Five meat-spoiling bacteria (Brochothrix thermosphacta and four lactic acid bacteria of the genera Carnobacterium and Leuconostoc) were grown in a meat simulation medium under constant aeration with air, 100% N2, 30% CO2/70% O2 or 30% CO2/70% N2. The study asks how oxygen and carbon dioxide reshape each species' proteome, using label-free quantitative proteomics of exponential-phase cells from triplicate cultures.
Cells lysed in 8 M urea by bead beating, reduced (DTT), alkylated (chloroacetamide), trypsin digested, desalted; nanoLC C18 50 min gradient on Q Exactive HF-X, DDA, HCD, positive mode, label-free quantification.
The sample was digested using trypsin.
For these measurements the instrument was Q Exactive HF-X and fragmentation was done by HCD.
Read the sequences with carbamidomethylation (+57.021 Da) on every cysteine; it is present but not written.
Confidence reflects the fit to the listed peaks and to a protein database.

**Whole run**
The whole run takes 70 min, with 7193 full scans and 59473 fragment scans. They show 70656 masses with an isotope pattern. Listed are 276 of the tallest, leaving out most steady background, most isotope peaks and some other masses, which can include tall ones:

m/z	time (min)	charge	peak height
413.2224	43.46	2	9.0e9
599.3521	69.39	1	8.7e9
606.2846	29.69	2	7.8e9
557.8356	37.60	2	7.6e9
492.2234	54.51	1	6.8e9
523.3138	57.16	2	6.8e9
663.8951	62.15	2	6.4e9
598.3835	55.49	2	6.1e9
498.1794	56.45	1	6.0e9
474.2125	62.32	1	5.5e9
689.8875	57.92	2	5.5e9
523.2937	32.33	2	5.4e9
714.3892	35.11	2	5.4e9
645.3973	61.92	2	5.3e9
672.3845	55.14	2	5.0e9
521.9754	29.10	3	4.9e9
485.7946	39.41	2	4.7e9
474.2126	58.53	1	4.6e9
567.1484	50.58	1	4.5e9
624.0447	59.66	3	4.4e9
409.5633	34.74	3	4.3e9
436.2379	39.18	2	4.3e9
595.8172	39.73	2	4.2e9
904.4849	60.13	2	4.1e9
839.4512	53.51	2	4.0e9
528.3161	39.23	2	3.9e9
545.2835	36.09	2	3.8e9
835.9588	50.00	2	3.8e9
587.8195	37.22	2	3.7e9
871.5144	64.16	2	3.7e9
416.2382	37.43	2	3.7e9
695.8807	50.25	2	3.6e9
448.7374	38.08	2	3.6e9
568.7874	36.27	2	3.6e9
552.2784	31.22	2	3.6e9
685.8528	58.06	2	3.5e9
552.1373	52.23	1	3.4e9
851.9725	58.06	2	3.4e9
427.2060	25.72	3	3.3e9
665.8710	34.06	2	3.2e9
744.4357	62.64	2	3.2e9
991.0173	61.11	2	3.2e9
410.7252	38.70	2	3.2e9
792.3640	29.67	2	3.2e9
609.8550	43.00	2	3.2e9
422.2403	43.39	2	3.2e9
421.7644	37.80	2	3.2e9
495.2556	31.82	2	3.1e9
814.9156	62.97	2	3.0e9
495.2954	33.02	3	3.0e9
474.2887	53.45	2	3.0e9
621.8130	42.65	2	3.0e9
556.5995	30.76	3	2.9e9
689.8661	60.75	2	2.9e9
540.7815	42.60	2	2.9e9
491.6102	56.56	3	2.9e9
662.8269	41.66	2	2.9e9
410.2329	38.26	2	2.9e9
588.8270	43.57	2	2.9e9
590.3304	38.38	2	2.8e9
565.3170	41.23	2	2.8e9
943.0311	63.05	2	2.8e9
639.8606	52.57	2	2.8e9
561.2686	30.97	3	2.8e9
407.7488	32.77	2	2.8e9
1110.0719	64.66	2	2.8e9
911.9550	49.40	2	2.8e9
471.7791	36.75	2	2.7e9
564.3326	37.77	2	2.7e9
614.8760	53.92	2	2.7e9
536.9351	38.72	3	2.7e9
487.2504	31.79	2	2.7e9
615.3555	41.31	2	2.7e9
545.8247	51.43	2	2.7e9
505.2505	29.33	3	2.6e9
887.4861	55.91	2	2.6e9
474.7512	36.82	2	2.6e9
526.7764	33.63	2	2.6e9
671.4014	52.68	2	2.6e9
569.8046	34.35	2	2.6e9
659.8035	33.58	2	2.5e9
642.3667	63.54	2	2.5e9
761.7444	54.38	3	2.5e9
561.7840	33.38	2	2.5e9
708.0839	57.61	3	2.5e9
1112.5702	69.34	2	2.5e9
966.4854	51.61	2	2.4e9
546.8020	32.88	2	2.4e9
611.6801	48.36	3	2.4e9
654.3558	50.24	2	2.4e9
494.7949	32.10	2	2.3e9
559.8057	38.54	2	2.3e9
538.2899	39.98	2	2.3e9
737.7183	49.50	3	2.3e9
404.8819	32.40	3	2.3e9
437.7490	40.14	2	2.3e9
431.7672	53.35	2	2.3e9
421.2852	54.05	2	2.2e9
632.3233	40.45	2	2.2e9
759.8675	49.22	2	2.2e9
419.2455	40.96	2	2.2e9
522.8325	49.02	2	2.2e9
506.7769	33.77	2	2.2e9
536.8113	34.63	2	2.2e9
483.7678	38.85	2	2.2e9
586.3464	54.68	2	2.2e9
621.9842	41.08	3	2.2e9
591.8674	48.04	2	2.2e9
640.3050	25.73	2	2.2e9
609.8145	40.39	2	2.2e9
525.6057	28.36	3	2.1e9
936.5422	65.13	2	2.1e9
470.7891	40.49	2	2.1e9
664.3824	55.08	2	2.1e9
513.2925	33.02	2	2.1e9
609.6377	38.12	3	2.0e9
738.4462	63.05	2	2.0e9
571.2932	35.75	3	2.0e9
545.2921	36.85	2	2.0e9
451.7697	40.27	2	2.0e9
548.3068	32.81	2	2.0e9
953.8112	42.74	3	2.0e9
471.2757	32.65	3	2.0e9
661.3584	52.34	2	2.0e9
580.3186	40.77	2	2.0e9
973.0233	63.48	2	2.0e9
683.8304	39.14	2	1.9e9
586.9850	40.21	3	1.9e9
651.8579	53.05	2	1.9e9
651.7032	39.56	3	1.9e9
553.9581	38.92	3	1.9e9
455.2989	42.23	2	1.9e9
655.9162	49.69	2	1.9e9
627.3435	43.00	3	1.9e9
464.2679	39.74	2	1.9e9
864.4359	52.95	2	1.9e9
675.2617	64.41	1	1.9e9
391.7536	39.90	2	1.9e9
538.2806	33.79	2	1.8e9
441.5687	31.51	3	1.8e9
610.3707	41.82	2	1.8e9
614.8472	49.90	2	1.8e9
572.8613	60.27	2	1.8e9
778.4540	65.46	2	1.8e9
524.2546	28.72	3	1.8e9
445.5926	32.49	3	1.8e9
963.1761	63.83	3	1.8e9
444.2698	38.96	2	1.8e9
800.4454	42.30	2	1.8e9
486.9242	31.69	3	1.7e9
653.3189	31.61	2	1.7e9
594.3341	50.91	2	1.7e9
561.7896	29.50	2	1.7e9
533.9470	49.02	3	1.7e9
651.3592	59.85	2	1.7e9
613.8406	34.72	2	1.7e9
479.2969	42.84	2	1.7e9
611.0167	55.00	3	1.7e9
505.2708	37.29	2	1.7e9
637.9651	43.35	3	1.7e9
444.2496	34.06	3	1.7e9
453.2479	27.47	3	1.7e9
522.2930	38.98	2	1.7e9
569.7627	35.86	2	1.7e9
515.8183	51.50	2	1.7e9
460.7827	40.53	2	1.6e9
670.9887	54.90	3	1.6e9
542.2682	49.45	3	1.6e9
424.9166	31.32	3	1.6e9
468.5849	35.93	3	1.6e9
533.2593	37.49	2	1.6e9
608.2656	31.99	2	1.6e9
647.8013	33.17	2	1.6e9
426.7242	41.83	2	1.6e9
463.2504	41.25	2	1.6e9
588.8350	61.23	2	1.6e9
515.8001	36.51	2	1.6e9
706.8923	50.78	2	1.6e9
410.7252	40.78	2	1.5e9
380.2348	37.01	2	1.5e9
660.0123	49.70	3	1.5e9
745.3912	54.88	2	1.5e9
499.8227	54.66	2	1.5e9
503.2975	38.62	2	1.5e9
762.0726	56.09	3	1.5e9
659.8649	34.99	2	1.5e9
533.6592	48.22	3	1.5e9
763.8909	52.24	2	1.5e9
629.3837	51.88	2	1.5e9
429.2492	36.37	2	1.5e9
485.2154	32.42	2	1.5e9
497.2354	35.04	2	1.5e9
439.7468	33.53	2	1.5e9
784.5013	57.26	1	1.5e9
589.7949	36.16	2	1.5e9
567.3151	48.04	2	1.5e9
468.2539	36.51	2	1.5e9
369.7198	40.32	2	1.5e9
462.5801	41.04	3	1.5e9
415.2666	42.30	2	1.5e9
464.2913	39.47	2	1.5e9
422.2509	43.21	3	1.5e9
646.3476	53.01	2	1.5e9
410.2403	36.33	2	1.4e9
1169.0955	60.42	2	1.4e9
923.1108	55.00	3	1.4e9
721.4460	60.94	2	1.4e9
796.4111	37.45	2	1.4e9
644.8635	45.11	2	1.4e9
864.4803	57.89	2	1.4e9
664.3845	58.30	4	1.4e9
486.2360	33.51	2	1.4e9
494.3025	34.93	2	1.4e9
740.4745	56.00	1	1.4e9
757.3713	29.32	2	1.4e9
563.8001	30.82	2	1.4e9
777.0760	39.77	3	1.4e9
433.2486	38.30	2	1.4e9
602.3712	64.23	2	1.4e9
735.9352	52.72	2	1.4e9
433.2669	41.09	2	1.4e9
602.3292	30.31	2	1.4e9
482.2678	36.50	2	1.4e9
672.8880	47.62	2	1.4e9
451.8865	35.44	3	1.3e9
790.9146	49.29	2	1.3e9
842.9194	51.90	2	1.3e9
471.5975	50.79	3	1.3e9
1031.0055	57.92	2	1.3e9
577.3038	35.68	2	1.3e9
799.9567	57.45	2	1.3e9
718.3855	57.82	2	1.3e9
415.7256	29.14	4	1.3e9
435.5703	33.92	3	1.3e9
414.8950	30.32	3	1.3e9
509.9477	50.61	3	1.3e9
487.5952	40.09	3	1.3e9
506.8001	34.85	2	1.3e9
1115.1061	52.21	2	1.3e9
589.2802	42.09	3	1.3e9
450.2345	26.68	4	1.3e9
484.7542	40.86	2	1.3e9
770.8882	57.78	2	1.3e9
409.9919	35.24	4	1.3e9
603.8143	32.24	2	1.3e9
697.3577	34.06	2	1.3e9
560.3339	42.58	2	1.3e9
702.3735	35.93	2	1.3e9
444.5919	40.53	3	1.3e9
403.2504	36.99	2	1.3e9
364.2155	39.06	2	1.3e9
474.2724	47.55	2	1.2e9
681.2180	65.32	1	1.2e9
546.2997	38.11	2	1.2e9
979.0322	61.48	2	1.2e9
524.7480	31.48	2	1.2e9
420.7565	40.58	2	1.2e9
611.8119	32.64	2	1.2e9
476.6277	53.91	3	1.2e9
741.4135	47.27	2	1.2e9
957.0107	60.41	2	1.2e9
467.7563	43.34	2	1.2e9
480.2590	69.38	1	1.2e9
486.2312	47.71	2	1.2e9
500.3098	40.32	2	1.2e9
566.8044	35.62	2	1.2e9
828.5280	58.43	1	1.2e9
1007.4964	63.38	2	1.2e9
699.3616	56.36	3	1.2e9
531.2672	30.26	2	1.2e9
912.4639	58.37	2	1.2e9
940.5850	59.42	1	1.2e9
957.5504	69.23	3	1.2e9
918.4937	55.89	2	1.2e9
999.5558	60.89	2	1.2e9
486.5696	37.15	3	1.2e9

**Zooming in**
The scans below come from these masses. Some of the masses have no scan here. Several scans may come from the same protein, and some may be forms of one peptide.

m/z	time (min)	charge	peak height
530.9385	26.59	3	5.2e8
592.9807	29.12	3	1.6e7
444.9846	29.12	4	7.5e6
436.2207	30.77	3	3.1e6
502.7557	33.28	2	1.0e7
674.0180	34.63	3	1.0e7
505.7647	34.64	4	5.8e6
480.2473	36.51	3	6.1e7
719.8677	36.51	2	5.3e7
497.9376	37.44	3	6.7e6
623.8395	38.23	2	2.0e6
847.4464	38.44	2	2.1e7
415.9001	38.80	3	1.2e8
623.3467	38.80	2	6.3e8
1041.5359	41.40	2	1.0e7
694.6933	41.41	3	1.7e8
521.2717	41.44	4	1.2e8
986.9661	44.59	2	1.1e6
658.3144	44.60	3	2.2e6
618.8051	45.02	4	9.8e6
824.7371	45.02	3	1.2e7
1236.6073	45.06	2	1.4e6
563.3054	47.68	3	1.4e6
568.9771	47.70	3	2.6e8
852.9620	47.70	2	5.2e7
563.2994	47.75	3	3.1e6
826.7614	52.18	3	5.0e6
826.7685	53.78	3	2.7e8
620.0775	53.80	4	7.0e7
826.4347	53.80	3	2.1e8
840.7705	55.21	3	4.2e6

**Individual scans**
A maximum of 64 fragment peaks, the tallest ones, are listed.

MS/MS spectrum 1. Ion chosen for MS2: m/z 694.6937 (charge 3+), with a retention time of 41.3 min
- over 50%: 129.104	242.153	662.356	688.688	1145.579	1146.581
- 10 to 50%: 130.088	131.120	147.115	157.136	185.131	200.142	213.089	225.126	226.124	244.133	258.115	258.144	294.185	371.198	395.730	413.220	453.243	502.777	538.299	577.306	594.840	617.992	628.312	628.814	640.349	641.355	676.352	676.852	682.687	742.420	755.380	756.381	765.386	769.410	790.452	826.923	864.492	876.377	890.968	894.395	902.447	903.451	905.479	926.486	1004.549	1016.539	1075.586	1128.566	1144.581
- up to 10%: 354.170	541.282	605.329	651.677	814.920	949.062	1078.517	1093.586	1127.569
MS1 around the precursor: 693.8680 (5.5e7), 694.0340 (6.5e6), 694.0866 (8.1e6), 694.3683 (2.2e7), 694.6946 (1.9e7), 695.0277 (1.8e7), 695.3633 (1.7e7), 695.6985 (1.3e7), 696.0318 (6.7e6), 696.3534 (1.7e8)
What each peak is:
p-H2O(3+)	688.688
y6	662.356
y8	905.479
y15(2+)	826.923
b8	894.395
y11(2+)	594.840
y7(2+)	395.730
y7	790.452
b17-NH3(2+)	902.447
y8(2+)	453.243
y9	1004.549
y10	1075.586
y16(2+)	890.968
y9(2+)	502.777
y10(2+)	538.299
b8-H2O	876.377
y17(2+)	926.486
y14(2+)	769.410
y4-NH3(2+)	244.133
y17(3+)	617.992
b2-H2O	213.089
y18(3+)	651.677
y5	605.329
b10	1078.517
Best match: ETAKDYADIAVDKGTEISR
Chance of being right: 99%
Further peaks fit a co-eluting peptide: LQELFDVQHEK [z=2] - y1 147.115, b2 242.153, b3 371.198, y3 413.220, y4 541.282, y5 640.349, y6 755.380, y9 1144.581

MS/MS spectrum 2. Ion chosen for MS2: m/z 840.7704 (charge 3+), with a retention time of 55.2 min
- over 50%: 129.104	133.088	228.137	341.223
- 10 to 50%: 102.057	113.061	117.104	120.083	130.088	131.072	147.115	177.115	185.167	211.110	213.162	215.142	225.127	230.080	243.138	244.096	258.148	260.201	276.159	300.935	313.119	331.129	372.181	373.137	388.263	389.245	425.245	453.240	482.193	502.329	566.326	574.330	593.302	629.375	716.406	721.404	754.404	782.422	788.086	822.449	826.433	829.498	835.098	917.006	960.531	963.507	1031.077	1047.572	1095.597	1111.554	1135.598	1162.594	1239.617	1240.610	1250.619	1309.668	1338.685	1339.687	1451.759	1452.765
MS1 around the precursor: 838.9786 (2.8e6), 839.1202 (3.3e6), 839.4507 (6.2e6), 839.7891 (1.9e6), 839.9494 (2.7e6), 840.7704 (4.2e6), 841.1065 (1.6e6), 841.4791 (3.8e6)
What each peak is:
y1-H2O	129.104
y1	147.115
p-NH3(3+)	835.098
b2	230.080
imm(F)	120.083
y11	1250.619
y2	260.201
y16(2+)	917.006
y1-NH3	130.088
y8	963.507
y6	721.404
b3	331.129
y21(3+)	788.086
b3-H2O	313.119
y5	574.330
y10	1135.598
y19(2+)	1095.597
y3	388.263
y18(2+)	1031.077
imm(E)	102.057
Best match: (carb)-DATEDIKVNLKDTANQFADQLK
Chance of being right: 35%

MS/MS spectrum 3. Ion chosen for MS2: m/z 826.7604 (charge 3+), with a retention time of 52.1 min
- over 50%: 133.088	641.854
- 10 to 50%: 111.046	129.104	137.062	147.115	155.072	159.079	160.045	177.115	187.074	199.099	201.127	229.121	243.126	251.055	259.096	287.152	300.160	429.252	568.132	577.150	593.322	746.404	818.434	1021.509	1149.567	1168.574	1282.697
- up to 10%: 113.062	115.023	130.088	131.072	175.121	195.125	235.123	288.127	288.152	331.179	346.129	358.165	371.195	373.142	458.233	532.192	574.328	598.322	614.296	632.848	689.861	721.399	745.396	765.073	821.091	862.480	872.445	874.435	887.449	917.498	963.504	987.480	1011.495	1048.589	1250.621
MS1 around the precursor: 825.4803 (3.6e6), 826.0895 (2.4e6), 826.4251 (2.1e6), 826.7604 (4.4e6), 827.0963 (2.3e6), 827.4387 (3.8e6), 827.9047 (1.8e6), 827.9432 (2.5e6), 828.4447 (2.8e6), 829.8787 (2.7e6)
What each peak is:
y1-H2O	129.104
y1	147.115
y13(2+)	746.404
a2	159.079
b2	187.074
b5	532.192
p-NH3(3+)	821.091
y11	1250.621
b9	987.480
y6	721.399
y8	963.504
b3	288.127
b8	872.445
y16(2+)	917.498
y1-NH3	130.088
y5	574.328
y12(2+)	689.861
Best match: DATEDIKVN(deam)LKDTANQFADQLK
Chance of being right: 90%

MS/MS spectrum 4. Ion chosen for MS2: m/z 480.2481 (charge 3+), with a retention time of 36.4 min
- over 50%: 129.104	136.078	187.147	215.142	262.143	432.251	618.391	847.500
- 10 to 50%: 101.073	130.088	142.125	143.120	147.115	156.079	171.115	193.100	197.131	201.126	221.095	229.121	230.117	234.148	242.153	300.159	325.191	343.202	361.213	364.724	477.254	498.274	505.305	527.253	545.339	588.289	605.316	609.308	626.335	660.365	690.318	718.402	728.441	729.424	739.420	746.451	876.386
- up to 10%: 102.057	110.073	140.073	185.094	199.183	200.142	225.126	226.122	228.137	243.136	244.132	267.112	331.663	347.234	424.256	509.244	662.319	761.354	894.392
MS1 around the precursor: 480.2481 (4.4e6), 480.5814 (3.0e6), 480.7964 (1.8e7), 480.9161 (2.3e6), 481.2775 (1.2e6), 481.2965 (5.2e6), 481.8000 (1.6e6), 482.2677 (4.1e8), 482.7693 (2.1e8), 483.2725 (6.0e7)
Relative to scan 1, this peptide measures about 643.34 Da lighter. The peaks in common include that scan's b8. Shifted by that mass: scan 1's y7 to 147.115 (y1 here), y8 to 262.143 (y2 here), y9 to 361.213 (y3 here), y10 to 432.251 (y4 here).
What each peak is:
y4	432.251
y2	262.143
y1-H2O	129.104
imm(Y)	136.078
y1	147.115
b6-H2O	690.318
b5-H2O	527.253
y3	361.213
y6	660.365
b8-H2O	876.386
y5	545.339
y1-NH3	130.088
ADI internal	300.159
y3-H2O	343.202
y2-H2O	244.132
b8	894.392
a1	102.057
b7-H2O	761.354
Best match: ETAKDYADIAVDK
Chance of being right: 99%
Further peaks fit a co-eluting peptide: ITQLGTLSK [z=2] - b2 215.142, y2 234.148, y3 347.234, y5 505.305, y6 618.391, y7 746.451, y8 847.500

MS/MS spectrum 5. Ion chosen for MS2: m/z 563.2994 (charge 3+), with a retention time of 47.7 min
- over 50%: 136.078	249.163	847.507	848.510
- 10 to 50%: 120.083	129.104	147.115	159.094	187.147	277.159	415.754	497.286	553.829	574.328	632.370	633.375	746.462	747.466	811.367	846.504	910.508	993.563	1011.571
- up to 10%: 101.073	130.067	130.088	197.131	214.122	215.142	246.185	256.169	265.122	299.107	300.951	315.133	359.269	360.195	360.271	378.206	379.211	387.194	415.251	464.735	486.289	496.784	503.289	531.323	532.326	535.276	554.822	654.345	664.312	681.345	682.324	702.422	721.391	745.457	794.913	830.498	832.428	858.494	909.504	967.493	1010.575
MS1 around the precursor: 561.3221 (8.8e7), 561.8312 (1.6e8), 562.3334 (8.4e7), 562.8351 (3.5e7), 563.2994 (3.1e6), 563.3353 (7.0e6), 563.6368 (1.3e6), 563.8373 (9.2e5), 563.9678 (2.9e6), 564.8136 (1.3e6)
What each peak is:
b5-NH3(2+)	277.159
y5	574.328
y1-H2O	129.104
y1	147.115
imm(F)	120.083
y4	503.289
b2	214.122
y1-NH3	130.088
y6	721.391
y8-H2O(2+)	464.735
y7-NH3	832.428
y14(2+)	794.913
y12(2+)	681.345
b9	967.493
imm(Q)	101.073
Best match: VNLKDTAN(-nh3)QFADQLK
Chance of being right: 25%
Runners-up: VNLKDTANQ(-nh3)FADQLK, 15%

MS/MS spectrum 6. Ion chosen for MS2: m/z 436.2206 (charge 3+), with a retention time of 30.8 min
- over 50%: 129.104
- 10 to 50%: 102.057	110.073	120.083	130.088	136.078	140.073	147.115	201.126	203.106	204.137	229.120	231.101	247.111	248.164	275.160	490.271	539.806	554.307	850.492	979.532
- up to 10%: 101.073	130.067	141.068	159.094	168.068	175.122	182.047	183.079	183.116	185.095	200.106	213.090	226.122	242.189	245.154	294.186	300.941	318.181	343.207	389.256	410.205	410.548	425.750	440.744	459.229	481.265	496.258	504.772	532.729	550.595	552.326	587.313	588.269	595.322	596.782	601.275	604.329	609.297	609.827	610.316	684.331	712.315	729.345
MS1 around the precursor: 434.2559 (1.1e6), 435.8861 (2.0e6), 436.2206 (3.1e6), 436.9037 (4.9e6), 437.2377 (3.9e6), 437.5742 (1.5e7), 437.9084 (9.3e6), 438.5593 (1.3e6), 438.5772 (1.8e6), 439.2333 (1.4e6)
What each peak is:
y1	147.115
a2	231.101
y1-NH3	130.088
a1	102.057
y2	248.164
y8-H2O(2+)	459.229
b5	587.313
b6-H2O	684.331
Best match: EELKSDLEDTK
Chance of being right: 85%

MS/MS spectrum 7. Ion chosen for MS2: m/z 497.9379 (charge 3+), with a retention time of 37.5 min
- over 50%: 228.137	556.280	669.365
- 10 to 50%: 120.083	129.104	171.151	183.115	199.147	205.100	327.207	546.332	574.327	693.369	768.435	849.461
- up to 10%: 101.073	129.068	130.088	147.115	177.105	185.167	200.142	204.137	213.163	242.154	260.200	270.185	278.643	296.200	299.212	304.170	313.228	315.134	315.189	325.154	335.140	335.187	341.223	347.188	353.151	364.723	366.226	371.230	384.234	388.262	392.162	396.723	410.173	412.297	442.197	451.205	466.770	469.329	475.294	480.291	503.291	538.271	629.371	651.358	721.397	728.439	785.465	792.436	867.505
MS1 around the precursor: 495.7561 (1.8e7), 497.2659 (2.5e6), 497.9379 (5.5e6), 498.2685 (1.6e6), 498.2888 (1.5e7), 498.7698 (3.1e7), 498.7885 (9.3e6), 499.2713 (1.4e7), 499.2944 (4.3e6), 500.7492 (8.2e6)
Compared with scan 3, the neutral mass is about 986.47 Da lighter. The peaks in common include that scan's y1, y5 and y6.
What each peak is:
imm(F)	120.083
y1-H2O	129.104
y7	849.461
y5	574.327
y1	147.115
imm(Q)	101.073
y2	260.200
y6	721.397
y1-NH3	130.088
y4	503.291
y3	388.262
y3-NH3	371.230
Best match: LKDTANQFADQLK
Chance of being right: 98%

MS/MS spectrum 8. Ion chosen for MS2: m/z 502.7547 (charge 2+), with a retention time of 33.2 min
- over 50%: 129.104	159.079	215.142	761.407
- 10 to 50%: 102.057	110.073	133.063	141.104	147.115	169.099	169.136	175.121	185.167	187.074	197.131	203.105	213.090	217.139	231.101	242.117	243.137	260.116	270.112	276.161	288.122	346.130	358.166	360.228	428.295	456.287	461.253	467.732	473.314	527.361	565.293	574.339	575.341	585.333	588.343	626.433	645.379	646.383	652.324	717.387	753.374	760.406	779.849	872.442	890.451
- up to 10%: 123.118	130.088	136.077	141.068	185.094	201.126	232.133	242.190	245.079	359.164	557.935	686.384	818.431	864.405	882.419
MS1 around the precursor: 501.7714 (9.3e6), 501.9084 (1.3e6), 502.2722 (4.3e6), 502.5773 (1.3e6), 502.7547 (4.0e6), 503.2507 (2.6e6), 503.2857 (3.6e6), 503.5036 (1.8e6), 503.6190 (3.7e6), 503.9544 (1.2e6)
Compared with scan 3, the neutral mass is about 1473.76 Da lighter. The peaks in common include scan 3's b2, b3 and b8.
What each peak is:
a2	159.079
b2	187.074
y5	588.343
y3	360.228
y1	133.063
y4-NH3	456.287
imm(E)	102.057
y6	717.387
y4	473.314
b3	288.122
EDI internal	358.166
TED internal	346.130
b3-H2O	270.112
b8	872.442
y7	818.431
y2	232.133
Best match: DATEDIKVN
Chance of being right: 99%

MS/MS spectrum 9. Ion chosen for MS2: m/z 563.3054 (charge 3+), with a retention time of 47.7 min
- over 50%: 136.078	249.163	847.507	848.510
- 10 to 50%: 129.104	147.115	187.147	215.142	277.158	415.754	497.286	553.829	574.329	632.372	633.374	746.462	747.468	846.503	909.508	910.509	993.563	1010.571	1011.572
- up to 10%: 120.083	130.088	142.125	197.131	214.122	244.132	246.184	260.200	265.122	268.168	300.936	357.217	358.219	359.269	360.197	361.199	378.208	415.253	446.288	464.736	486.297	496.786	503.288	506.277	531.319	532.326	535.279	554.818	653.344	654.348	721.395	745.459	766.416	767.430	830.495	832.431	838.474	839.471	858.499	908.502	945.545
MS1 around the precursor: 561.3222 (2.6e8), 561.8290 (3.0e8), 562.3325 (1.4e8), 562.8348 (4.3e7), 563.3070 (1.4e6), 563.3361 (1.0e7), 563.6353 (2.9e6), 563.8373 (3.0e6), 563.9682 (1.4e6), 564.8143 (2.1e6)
What each peak is:
b5-NH3(2+)	277.158
y5	574.329
y1	147.115
y1-H2O	129.104
b6-NH3	654.348
imm(F)	120.083
b2	214.122
y6(2+)	361.199
y4	503.288
y1-NH3	130.088
y8-H2O(2+)	464.736
y6	721.395
y7-NH3	832.431
y2	260.200
Best match: VNLKDTAN(-nh3)QFADQLK
Chance of being right: 20%
Runners-up: VNLKDTANQ(-nh3)FADQLK, 10%

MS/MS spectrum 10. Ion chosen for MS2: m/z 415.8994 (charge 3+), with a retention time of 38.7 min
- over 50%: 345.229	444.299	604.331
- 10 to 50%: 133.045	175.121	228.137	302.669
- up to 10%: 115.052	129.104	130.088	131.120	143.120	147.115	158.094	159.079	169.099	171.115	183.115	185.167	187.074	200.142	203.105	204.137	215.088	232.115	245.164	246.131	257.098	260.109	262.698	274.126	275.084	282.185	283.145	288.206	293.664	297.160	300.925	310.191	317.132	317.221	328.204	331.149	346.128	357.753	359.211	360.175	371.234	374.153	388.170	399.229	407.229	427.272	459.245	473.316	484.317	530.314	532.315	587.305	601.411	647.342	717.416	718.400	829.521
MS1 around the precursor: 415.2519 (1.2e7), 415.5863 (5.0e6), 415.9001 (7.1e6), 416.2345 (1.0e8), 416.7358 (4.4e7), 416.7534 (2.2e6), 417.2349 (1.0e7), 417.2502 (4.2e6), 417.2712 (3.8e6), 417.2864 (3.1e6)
Against scan 8, the neutral mass is about 241.18 Da heavier. Shared peaks include scan 8's b2. Shifted by that mass: that scan's y2 to 473.316 (y4 here), y3 to 601.411 (y5 here), y5 to 829.521 (y7 here).
What each peak is:
y1-H2O	129.104
a2	159.079
y1	147.115
y9(2+)	530.314
y6(2+)	357.753
y4	473.316
y5	601.411
b2	187.074
y7	829.521
y1-NH3	130.088
Best match: DATEDIKVNLK
Chance of being right: 90%

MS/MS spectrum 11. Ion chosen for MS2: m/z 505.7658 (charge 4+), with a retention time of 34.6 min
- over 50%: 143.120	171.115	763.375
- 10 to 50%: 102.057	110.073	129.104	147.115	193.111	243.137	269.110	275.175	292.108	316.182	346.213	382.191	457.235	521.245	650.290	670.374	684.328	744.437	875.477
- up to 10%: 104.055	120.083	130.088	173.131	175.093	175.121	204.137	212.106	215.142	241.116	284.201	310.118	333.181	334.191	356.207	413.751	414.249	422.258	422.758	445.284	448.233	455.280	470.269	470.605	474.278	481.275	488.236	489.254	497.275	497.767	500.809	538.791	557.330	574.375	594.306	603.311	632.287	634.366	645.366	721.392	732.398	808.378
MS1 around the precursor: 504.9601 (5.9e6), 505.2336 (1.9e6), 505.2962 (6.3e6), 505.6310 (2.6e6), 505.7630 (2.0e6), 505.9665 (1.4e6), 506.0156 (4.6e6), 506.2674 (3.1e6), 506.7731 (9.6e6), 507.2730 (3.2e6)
What each peak is:
y1-H2O	129.104
b9-H2O(2+)	521.245
y4	346.213
y1	147.115
b6-H2O	684.328
y3	275.175
a1	102.057
y5	445.284
y1-NH3	130.088
y8	732.398
y11(2+)	538.791
y10(2+)	481.275
y12-H2O(2+)	594.306
y12(2+)	603.311
Best match: EELKSDLEDTKDTAVAGAK
Chance of being right: 90%

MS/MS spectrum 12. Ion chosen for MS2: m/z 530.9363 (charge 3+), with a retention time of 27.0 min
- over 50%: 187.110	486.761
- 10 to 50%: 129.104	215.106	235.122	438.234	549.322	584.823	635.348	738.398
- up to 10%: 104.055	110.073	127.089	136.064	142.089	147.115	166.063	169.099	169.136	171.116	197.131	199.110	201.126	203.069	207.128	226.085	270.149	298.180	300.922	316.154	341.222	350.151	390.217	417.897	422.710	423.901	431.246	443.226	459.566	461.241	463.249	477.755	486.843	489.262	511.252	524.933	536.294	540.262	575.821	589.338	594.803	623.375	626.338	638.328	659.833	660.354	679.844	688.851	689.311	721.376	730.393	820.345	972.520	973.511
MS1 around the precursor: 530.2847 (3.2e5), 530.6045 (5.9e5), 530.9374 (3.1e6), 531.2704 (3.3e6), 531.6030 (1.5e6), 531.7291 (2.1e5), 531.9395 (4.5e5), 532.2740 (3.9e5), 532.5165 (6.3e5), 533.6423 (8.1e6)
What each peak is:
y1-H2O	129.104
y4-H2O	443.226
y13(3+)	463.249
y11(2+)	594.803
y1	147.115
y4	461.241
y5	589.338
p-NH3(3+)	524.933
b2	203.069
y2-NH3	201.126
Best match: SDAKDVANEAKDQAK isolated at M+1
Chance of being right: 65%

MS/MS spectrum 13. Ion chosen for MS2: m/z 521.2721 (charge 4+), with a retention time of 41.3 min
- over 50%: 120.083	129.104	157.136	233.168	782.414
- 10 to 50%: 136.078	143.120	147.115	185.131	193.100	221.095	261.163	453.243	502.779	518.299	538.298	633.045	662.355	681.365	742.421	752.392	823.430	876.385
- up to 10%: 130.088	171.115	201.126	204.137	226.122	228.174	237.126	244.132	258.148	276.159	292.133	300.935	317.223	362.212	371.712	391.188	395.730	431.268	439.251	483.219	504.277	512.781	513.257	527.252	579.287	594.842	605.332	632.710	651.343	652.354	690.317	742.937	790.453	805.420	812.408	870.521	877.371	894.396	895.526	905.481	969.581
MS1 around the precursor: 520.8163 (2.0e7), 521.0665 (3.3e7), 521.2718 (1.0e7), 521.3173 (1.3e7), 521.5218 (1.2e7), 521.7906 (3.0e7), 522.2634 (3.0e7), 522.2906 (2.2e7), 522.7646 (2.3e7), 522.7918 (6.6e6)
The same neutral mass as scan 1, at another charge and at about the same time. The peaks in common include that scan's y6, y7, y7(2+), y8, y8(2+), y9(2+), y10(2+) and y11(2+).
What each peak is:
y10(2+)	538.298
y6	662.355
imm(Y)	136.078
y9(2+)	502.779
y8(2+)	453.243
b8-H2O	876.385
y8	905.481
b6-H2O	690.317
y7(2+)	395.730
b8	894.396
b5-H2O	527.252
y4-NH3(2+)	244.132
y12(2+)	652.354
y7	790.453
y11(2+)	594.842
b8-NH3	877.371
y5	605.332
Best match: ETAKDYADIAVDKGTEISR
Chance of being right: 99%
Further peaks fit a co-eluting peptide: GYATFIDEK [z=2] - y1 147.115, b2 221.095, y2 276.159, b3 292.133, y3 391.188, y5 651.343, y6 752.392, y7 823.430

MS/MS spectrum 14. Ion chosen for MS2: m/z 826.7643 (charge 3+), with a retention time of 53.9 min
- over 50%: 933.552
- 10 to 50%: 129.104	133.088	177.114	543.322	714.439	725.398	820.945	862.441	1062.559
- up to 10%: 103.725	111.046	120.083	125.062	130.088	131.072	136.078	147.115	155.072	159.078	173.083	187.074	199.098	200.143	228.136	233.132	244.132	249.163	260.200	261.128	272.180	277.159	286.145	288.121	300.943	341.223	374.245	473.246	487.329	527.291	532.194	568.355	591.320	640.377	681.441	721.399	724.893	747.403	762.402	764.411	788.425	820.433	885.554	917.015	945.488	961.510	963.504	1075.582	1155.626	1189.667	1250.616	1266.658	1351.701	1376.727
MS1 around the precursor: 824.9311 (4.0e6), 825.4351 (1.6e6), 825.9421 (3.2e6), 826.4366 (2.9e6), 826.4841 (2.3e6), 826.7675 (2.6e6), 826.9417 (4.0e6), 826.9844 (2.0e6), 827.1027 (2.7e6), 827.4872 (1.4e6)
What each peak is:
y1-H2O	129.104
y8-H2O	945.488
y1	147.115
imm(F)	120.083
a2	159.078
y8-H2O(2+)	473.246
b2	187.074
y2	260.200
y6	721.399
y1-NH3	130.088
y8	963.504
y11	1250.616
p-H2O(3+)	820.433
b5	532.194
y20(3+)	764.411
y16(2+)	917.015
b3	288.121
Best match: DATEDIKVNLKDTANQFADQLK isolated at M+1
Chance of being right: 75%
Runners-up: DATEDIKVN(deam)LKDTANQFADQLK, 10%

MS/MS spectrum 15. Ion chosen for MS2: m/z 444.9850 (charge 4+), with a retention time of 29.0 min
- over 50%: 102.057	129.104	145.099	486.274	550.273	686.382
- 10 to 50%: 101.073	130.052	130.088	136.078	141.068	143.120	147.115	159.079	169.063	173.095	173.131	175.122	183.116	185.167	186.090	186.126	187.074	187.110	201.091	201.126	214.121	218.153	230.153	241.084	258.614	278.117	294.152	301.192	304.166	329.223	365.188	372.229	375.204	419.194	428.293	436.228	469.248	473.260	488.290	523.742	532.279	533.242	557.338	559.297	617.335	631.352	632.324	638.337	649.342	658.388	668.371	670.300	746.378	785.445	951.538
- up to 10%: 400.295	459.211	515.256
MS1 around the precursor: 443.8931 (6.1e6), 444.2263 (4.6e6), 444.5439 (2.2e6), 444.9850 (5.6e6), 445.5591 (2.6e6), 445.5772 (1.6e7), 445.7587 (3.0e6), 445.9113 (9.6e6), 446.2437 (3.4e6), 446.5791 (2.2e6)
What each peak is:
y1-H2O	129.104
imm(E)	102.057
a2	145.099
b2	173.095
y1	147.115
y7	746.378
y5	532.279
y2	218.153
y16(3+)	559.297
y9(2+)	473.260
y2-NH3	201.126
y6	631.352
y1-NH3	130.088
y12(2+)	638.337
y5-NH3	515.256
Best match: TAETVKSDAKDVANEAK
Chance of being right: 99%
Further peaks fit a co-eluting peptide: KVTVEEVNAAM(ox)K [z=3] - y2 294.152, b3 329.223, y3 365.188, b4 428.293, y4 436.228, y5 550.273, b5 557.338, y6 649.342, b6 686.382

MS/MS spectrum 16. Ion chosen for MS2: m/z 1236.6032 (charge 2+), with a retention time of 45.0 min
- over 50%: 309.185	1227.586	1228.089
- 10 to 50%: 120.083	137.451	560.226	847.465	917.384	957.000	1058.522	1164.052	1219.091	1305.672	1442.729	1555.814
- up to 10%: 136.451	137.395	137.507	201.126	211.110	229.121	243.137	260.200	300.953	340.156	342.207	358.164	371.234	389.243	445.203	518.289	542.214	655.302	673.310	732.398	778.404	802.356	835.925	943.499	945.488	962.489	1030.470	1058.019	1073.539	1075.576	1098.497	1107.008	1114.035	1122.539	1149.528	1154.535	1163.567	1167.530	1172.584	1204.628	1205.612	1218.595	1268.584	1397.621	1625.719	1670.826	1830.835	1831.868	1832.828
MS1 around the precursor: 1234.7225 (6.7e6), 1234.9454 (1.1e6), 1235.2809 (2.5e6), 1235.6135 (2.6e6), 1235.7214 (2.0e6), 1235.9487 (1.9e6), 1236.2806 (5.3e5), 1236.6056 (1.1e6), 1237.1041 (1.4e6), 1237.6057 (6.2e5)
What each peak is:
p-NH3(2+)	1228.089
p-H2O(2+)	1227.586
y7	847.465
y12	1442.729
b8	917.384
y11	1305.672
y18(2+) 13C	1058.522
y16(2+)	957.000
y13	1555.814
b5	560.226
b10	1167.530
y9	1075.576
y10	1204.628
y4	518.289
y18(2+)	1058.019
y8	962.489
y20-NH3(2+)	1163.567
b5-H2O	542.214
b19(2+)	1107.008
b6	673.310
b6-H2O	655.302
y3	389.243
LE internal	243.137
y19(2+)	1122.539
b3-H2O	340.156
b9	1030.470
b2	229.121
b11	1268.584
y2	260.200
b7	802.356
b19-NH3(2+)	1098.497
b3	358.164
b10-H2O	1149.528
b4	445.203
y19-NH3(2+)	1114.035
y3-H2O	371.234
b2-H2O	211.110
a2	201.126
b12	1397.621
y13(2+)	778.404
b20-H2O(2+)	1154.535
y14(2+)	835.925
Best match: EVESDLEDIHTELDSNKEELK
Chance of being right: 99%

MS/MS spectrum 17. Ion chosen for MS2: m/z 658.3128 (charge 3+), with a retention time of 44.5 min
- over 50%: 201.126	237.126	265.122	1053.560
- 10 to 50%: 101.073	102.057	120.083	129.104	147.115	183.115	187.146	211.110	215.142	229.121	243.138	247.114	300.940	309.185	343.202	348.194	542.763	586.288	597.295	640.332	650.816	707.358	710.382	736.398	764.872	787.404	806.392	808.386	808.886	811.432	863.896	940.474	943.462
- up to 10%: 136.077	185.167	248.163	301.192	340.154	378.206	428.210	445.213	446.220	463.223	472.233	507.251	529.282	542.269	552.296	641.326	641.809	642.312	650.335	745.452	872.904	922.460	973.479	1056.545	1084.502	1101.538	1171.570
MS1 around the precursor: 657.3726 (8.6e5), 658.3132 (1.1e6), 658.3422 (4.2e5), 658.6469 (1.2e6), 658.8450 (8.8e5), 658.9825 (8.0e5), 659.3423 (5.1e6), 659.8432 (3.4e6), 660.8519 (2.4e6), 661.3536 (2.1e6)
Relative to scan 16, this peptide measures about 499.28 Da lighter. The peaks in common include that scan's b2. Shifted by that mass: scan 16's y7 to 348.194 (y3 here), y8 to 463.223 (y4 here), y11 to 806.392 (y7 here), y12 to 943.462 (y8 here), y13 to 1056.545 (y9 here).
What each peak is:
a2	201.126
y1-H2O	129.104
a1	102.057
b2-H2O	211.110
y14(2+) 13C	808.886
y14(2+)	808.386
y12(2+)	707.358
y7	806.392
y10(2+)	586.288
y15-H2O(2+)	863.896
y8	943.462
y1	147.115
b2	229.121
y13(2+)	764.872
y3	348.194
y11(2+)	650.816
y15(2+)	872.904
y16(2+)	922.460
y8(2+)	472.233
y4-H2O	445.213
y4	463.223
y11-NH3(2+)	642.312
y11-H2O(2+)	641.809
b3-H2O	340.154
y10	1171.570
y9	1056.545
Best match: EVESDLEDIHTELDSNK
Chance of being right: 99%
Further peaks fit a co-eluting peptide: TIQWFPGHMAK [z=2] - b2 215.142, b3 343.202, b4 529.282, y6 640.332, y7 787.404, y8 973.479, y9 1101.538

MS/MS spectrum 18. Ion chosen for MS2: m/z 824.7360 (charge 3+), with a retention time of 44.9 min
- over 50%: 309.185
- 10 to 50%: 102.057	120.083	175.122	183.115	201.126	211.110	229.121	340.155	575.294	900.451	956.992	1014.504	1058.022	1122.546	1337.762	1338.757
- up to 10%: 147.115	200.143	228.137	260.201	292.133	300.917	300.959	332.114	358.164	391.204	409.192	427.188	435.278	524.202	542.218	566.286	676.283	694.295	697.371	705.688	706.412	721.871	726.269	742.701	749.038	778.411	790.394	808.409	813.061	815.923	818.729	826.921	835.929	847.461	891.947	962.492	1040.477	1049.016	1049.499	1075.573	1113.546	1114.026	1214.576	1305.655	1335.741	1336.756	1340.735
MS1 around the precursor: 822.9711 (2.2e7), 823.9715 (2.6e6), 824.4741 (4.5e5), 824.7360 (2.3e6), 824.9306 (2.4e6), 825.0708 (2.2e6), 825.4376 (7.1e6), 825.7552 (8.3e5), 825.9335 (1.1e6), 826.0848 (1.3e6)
Same neutral mass as scan 16, at another charge and at about the same time. Recurring here: scan 16's y7, y8, y9, y13(2+), y14(2+), y16(2+), y18(2+) and y19(2+).
What each peak is:
a2	201.126
y18(2+)	1058.022
y19(2+)	1122.546
b2-H2O	211.110
y16(2+)	956.992
y15(2+)	900.451
b2	229.121
y17(2+)	1014.504
a1	102.057
b3-H2O	340.155
y19-NH3(2+)	1114.026
y13(2+)	778.411
y14(2+)	835.929
y19-H2O(2+)	1113.546
y12(2+)	721.871
y2	260.201
y18-NH3(2+)	1049.499
b5-H2O	542.218
y18-H2O(2+)	1049.016
p-H2O(3+)	818.729
b3	358.164
y8	962.492
y18(3+)	705.688
y1	147.115
b4-H2O	427.188
ESD internal	332.114
y7	847.461
y14-H2O(2+)	826.921
y9	1075.573
Best match: EVESDLEDIHTELDSNKEELK
Chance of being right: 99%

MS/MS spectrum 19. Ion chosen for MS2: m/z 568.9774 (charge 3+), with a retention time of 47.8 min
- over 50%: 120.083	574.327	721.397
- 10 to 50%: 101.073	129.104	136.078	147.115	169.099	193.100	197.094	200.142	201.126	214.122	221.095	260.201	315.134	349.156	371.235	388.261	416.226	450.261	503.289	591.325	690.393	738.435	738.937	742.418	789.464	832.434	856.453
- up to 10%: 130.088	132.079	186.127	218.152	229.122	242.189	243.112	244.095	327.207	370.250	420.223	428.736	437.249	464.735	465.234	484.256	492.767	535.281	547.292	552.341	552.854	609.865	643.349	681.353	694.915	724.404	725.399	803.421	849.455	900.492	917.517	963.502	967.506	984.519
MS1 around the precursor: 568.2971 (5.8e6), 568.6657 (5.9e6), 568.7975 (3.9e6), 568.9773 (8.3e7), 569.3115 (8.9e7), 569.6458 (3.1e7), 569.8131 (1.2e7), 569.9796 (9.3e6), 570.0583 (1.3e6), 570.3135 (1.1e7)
Compared with scan 7, the neutral mass is about 213.12 Da heavier. Recurring here: that scan's y1, y2, y3, y4, y5, y6 and y7.
What each peak is:
y5	574.327
y6	721.397
imm(F)	120.083
b2	214.122
imm(Q)	101.073
y4	503.289
y1-H2O	129.104
y1	147.115
b7	742.418
ADQ internal	315.134
y3	388.261
y2	260.201
y7-H2O(2+)	416.226
y7-NH3	832.434
b2-NH3	197.094
y3-NH3	371.235
b9(2+)	492.767
y7	849.455
y1-NH3	130.088
b8-NH3(2+)	420.223
y2-H2O	242.189
DQ internal	244.095
b8(2+)	428.736
b9-NH3	967.506
b9	984.519
y12-NH3(2+)	681.353
y14(2+)	803.421
b3	327.207
b7-NH3	725.399
y3-H2O	370.250
a2	186.127
NQ internal	243.112
y8	963.502
b7-H2O	724.404
b9-NH3(2+)	484.256
Best match: VNLKDTANQFADQLK
Chance of being right: 99%

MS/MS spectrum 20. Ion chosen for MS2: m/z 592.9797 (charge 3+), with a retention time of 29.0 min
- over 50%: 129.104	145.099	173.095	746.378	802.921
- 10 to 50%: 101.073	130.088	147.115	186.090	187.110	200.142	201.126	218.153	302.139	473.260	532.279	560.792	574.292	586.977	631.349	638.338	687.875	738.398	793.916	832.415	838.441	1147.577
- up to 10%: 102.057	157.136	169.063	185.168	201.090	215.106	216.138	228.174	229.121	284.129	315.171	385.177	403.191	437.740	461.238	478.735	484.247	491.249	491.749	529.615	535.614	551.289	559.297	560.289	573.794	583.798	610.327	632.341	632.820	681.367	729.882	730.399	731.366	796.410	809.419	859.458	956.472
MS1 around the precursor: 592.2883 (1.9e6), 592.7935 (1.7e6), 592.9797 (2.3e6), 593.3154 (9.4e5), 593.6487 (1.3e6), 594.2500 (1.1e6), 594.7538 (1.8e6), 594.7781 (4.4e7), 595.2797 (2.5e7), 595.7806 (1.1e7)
Same neutral mass as scan 15, at another charge and at about the same time. The peaks in common include scan 15's y1, y2, y5, y6, y7, y9(2+), y12(2+) and y16(3+).
What each peak is:
y1-H2O	129.104
a2	145.099
b2	173.095
y15(2+)	802.921
y7	746.378
y9(2+)	473.260
y2	218.153
y14(2+)	738.398
y1	147.115
b8	832.415
y12(2+)	638.338
y5	532.279
y15-H2O(2+)	793.916
y6	631.349
b3	302.139
y1-NH3	130.088
y11(2+)	574.292
DV-CO internal	187.110
y16(2+)	838.441
y13(2+)	687.875
AN internal	186.090
y11	1147.577
y2-NH3	201.126
p-H2O(3+)	586.977
y2-H2O	200.142
y16(3+)	559.297
DV internal	215.106
b11(2+)	573.794
b5-H2O	484.247
y8(2+)	437.740
imm(E)	102.057
y15(3+)	535.614
b4	403.191
b4-H2O	385.177
y4	461.238
DAK internal	315.171
AE internal	201.090
b3-H2O	284.129
VK internal	228.174
y14-NH3(2+)	729.882
KS internal	216.138
Best match: TAETVKSDAKDVANEAK
Chance of being right: 99%

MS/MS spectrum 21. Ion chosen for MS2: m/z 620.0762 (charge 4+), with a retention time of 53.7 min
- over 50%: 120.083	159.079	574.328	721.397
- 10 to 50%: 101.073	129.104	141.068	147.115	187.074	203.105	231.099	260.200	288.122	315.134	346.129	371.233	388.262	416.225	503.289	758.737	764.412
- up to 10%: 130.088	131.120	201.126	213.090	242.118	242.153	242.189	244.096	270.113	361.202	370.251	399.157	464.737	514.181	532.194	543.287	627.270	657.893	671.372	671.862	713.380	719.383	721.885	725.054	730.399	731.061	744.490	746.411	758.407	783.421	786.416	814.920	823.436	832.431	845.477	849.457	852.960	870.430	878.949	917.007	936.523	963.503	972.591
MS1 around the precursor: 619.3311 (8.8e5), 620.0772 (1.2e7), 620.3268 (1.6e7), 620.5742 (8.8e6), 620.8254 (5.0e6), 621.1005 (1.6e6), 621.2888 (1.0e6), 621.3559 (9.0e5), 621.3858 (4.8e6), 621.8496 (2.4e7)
Relative to scan 3, this peptide measures about 0.98 Da lighter. Shared peaks include scan 3's b2, b3, b5, y1, y5, y6 and y8. Shifted by that mass, divided by the ion's charge: that scan's y16(2+) to 917.007.
What each peak is:
y5	574.328
a2	159.079
imm(F)	120.083
y6	721.397
b2	187.074
y1-H2O	129.104
y4	503.289
imm(Q)	101.073
y20(3+)	764.412
y1	147.115
TED internal	346.129
y2	260.200
ADQ internal	315.134
b3	288.122
y7-H2O(2+)	416.225
TE internal	231.099
TE-CO internal	203.105
y3	388.262
y3-NH3	371.233
QL internal	242.153
b3-H2O	270.113
y7-NH3	832.431
b13-H2O(2+)	713.380
b15(2+)	814.920
b16-NH3(2+)	870.430
y1-NH3	130.088
y7	849.457
b4-H2O	399.157
b5	532.194
b5-H2O	514.181
b16(2+)	878.949
y3-H2O	370.251
y8	963.503
y15(2+)	852.960
DQ internal	244.096
TE-H2O internal	213.090
b6-H2O	627.270
y2-H2O	242.189
y6(2+)	361.202
y16(2+)	917.007
Best match: DATEDIKVNLKDTANQFADQLK
Chance of being right: 99%

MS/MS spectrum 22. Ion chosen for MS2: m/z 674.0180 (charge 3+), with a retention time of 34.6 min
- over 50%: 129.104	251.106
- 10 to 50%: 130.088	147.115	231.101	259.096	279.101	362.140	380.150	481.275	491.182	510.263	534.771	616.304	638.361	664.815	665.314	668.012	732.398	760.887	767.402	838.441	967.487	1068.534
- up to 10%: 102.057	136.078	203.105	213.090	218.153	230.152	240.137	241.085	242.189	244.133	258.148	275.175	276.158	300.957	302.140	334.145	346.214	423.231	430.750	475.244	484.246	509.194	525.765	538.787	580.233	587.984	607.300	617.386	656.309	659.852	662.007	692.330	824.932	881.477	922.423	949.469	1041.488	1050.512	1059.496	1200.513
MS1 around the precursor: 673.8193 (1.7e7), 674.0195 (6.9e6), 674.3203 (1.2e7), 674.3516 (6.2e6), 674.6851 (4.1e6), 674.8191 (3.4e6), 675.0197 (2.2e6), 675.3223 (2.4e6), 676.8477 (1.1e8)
Same neutral mass as scan 11, at another charge and at about the same time. Shared peaks include scan 11's y1, y3, y4, y8, y10(2+) and y11(2+).
What each peak is:
y1-H2O	129.104
y1	147.115
p-H2O(3+)	668.012
y8	732.398
y10(2+)	481.275
y15(2+)	760.887
a2	231.101
y1-NH3	130.088
b2	259.096
y16(2+)	824.932
y17(2+)	881.477
y3	275.175
y3-NH3	258.148
y11(2+)	538.787
b9-H2O	1041.488
y17(3+)	587.984
y4	346.214
y9(2+)	430.750
y13(2+)	659.852
b9	1059.496
a1	102.057
b2-H2O	241.085
y2	218.153
Best match: EELKSDLEDTKDTAVAGAK
Chance of being right: 99%

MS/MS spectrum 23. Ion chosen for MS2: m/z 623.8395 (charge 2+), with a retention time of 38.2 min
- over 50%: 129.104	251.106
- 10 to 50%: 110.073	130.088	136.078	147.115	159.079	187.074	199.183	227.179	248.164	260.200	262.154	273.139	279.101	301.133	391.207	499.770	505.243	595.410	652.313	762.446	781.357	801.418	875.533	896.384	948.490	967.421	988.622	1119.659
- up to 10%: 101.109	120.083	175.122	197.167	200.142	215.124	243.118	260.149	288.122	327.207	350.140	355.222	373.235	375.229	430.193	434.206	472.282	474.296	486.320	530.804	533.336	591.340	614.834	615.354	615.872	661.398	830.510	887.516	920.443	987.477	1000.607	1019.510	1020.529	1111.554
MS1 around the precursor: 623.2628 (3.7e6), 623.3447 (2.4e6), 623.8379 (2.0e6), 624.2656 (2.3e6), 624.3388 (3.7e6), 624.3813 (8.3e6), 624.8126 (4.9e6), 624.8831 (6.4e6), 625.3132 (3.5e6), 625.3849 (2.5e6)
Against scan 10, the neutral mass is about 0.99 Da heavier. Shared peaks include scan 10's b2 and y1. Moved by the same mass, divided by the ion's charge: that scan's y4 to 474.296, y7 to 830.510, y9(2+) to 530.804.
What each peak is:
y1-H2O	129.104
y1	147.115
y2	260.200
b2	187.074
y1-NH3	130.088
a2	159.079
y9(2+)	530.804
y3	375.229
b9	987.477
p-H2O(2+)	614.834
y7	830.510
imm(K)	101.109
y4	474.296
b3	288.122
Best match: DATEDIKVN(deam)LK
Chance of being right: 99%

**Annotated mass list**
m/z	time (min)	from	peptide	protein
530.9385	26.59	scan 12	SDAKDVANEAKDQAK isolated at M+1 (uncertain)	General stress protein (A0A5F0MDC3), if the peptide is right
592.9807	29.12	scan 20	TAETVKSDAKDVANEAK	General stress protein (A0A5F0MDC3)
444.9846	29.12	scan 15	TAETVKSDAKDVANEAK	General stress protein (A0A5F0MDC3)
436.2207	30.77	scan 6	EELKSDLEDTK	General stress protein (A0A5F0MDC3)
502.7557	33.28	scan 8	DATEDIKVN	General stress protein (A0A5F0MDC3)
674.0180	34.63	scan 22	EELKSDLEDTKDTAVAGAK	General stress protein (A0A5F0MDC3)
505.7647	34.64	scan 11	EELKSDLEDTKDTAVAGAK	General stress protein (A0A5F0MDC3)
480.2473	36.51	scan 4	ETAKDYADIAVDK	General stress protein (A0A5F0MDC3)
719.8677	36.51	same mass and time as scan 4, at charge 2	ETAKDYADIAVDK	General stress protein (A0A5F0MDC3)
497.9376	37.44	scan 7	LKDTANQFADQLK	General stress protein (A0A5F0MDC3)
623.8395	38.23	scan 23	DATEDIKVN(deam)LK	General stress protein (A0A5F0MDC3)
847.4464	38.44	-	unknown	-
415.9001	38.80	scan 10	DATEDIKVNLK	General stress protein (A0A5F0MDC3)
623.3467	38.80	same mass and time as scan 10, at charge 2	DATEDIKVNLK	General stress protein (A0A5F0MDC3)
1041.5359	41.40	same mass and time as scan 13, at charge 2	ETAKDYADIAVDKGTEISR	General stress protein (A0A5F0MDC3)
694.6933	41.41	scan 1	ETAKDYADIAVDKGTEISR	General stress protein (A0A5F0MDC3)
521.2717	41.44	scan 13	ETAKDYADIAVDKGTEISR	General stress protein (A0A5F0MDC3)
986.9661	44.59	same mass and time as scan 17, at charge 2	EVESDLEDIHTELDSNK	General stress protein (A0A5F0MDC3)
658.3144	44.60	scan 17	EVESDLEDIHTELDSNK	General stress protein (A0A5F0MDC3)
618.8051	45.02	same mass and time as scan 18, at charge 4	EVESDLEDIHTELDSNKEELK	General stress protein (A0A5F0MDC3)
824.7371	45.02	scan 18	EVESDLEDIHTELDSNKEELK	General stress protein (A0A5F0MDC3)
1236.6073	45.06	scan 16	EVESDLEDIHTELDSNKEELK	General stress protein (A0A5F0MDC3)
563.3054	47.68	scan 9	VNLKDTAN(-nh3)QFADQLK (only a guess)	General stress protein (A0A5F0MDC3), if the peptide is right
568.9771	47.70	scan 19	VNLKDTANQFADQLK	General stress protein (A0A5F0MDC3)
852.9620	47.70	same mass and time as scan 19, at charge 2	VNLKDTANQFADQLK	General stress protein (A0A5F0MDC3)
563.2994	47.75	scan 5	VNLKDTAN(-nh3)QFADQLK (only a guess)	General stress protein (A0A5F0MDC3), if the peptide is right
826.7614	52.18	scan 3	DATEDIKVN(deam)LKDTANQFADQLK	General stress protein (A0A5F0MDC3)
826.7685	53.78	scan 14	DATEDIKVNLKDTANQFADQLK isolated at M+1 (uncertain)	General stress protein (A0A5F0MDC3)
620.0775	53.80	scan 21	DATEDIKVNLKDTANQFADQLK	General stress protein (A0A5F0MDC3)
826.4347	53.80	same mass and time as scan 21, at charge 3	DATEDIKVNLKDTANQFADQLK	General stress protein (A0A5F0MDC3)
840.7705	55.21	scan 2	(carb)-DATEDIKVNLKDTANQFADQLK (only a guess)	General stress protein (A0A5F0MDC3), if the peptide is right

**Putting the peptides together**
- Scans 1, 3, 4, 6, 7, 8, 10, 11, 13, 14, 15, 16, 17, 18, 19, 20, 21, 22 and 23: 12 peptides of General stress protein (CKN69_12840, A0A5F0MDC3). These scans cover residues 46-64, 68-89, 94-129 and 149-165 of its 184 residues. Scans 2, 5, 9 and 12 may belong here too.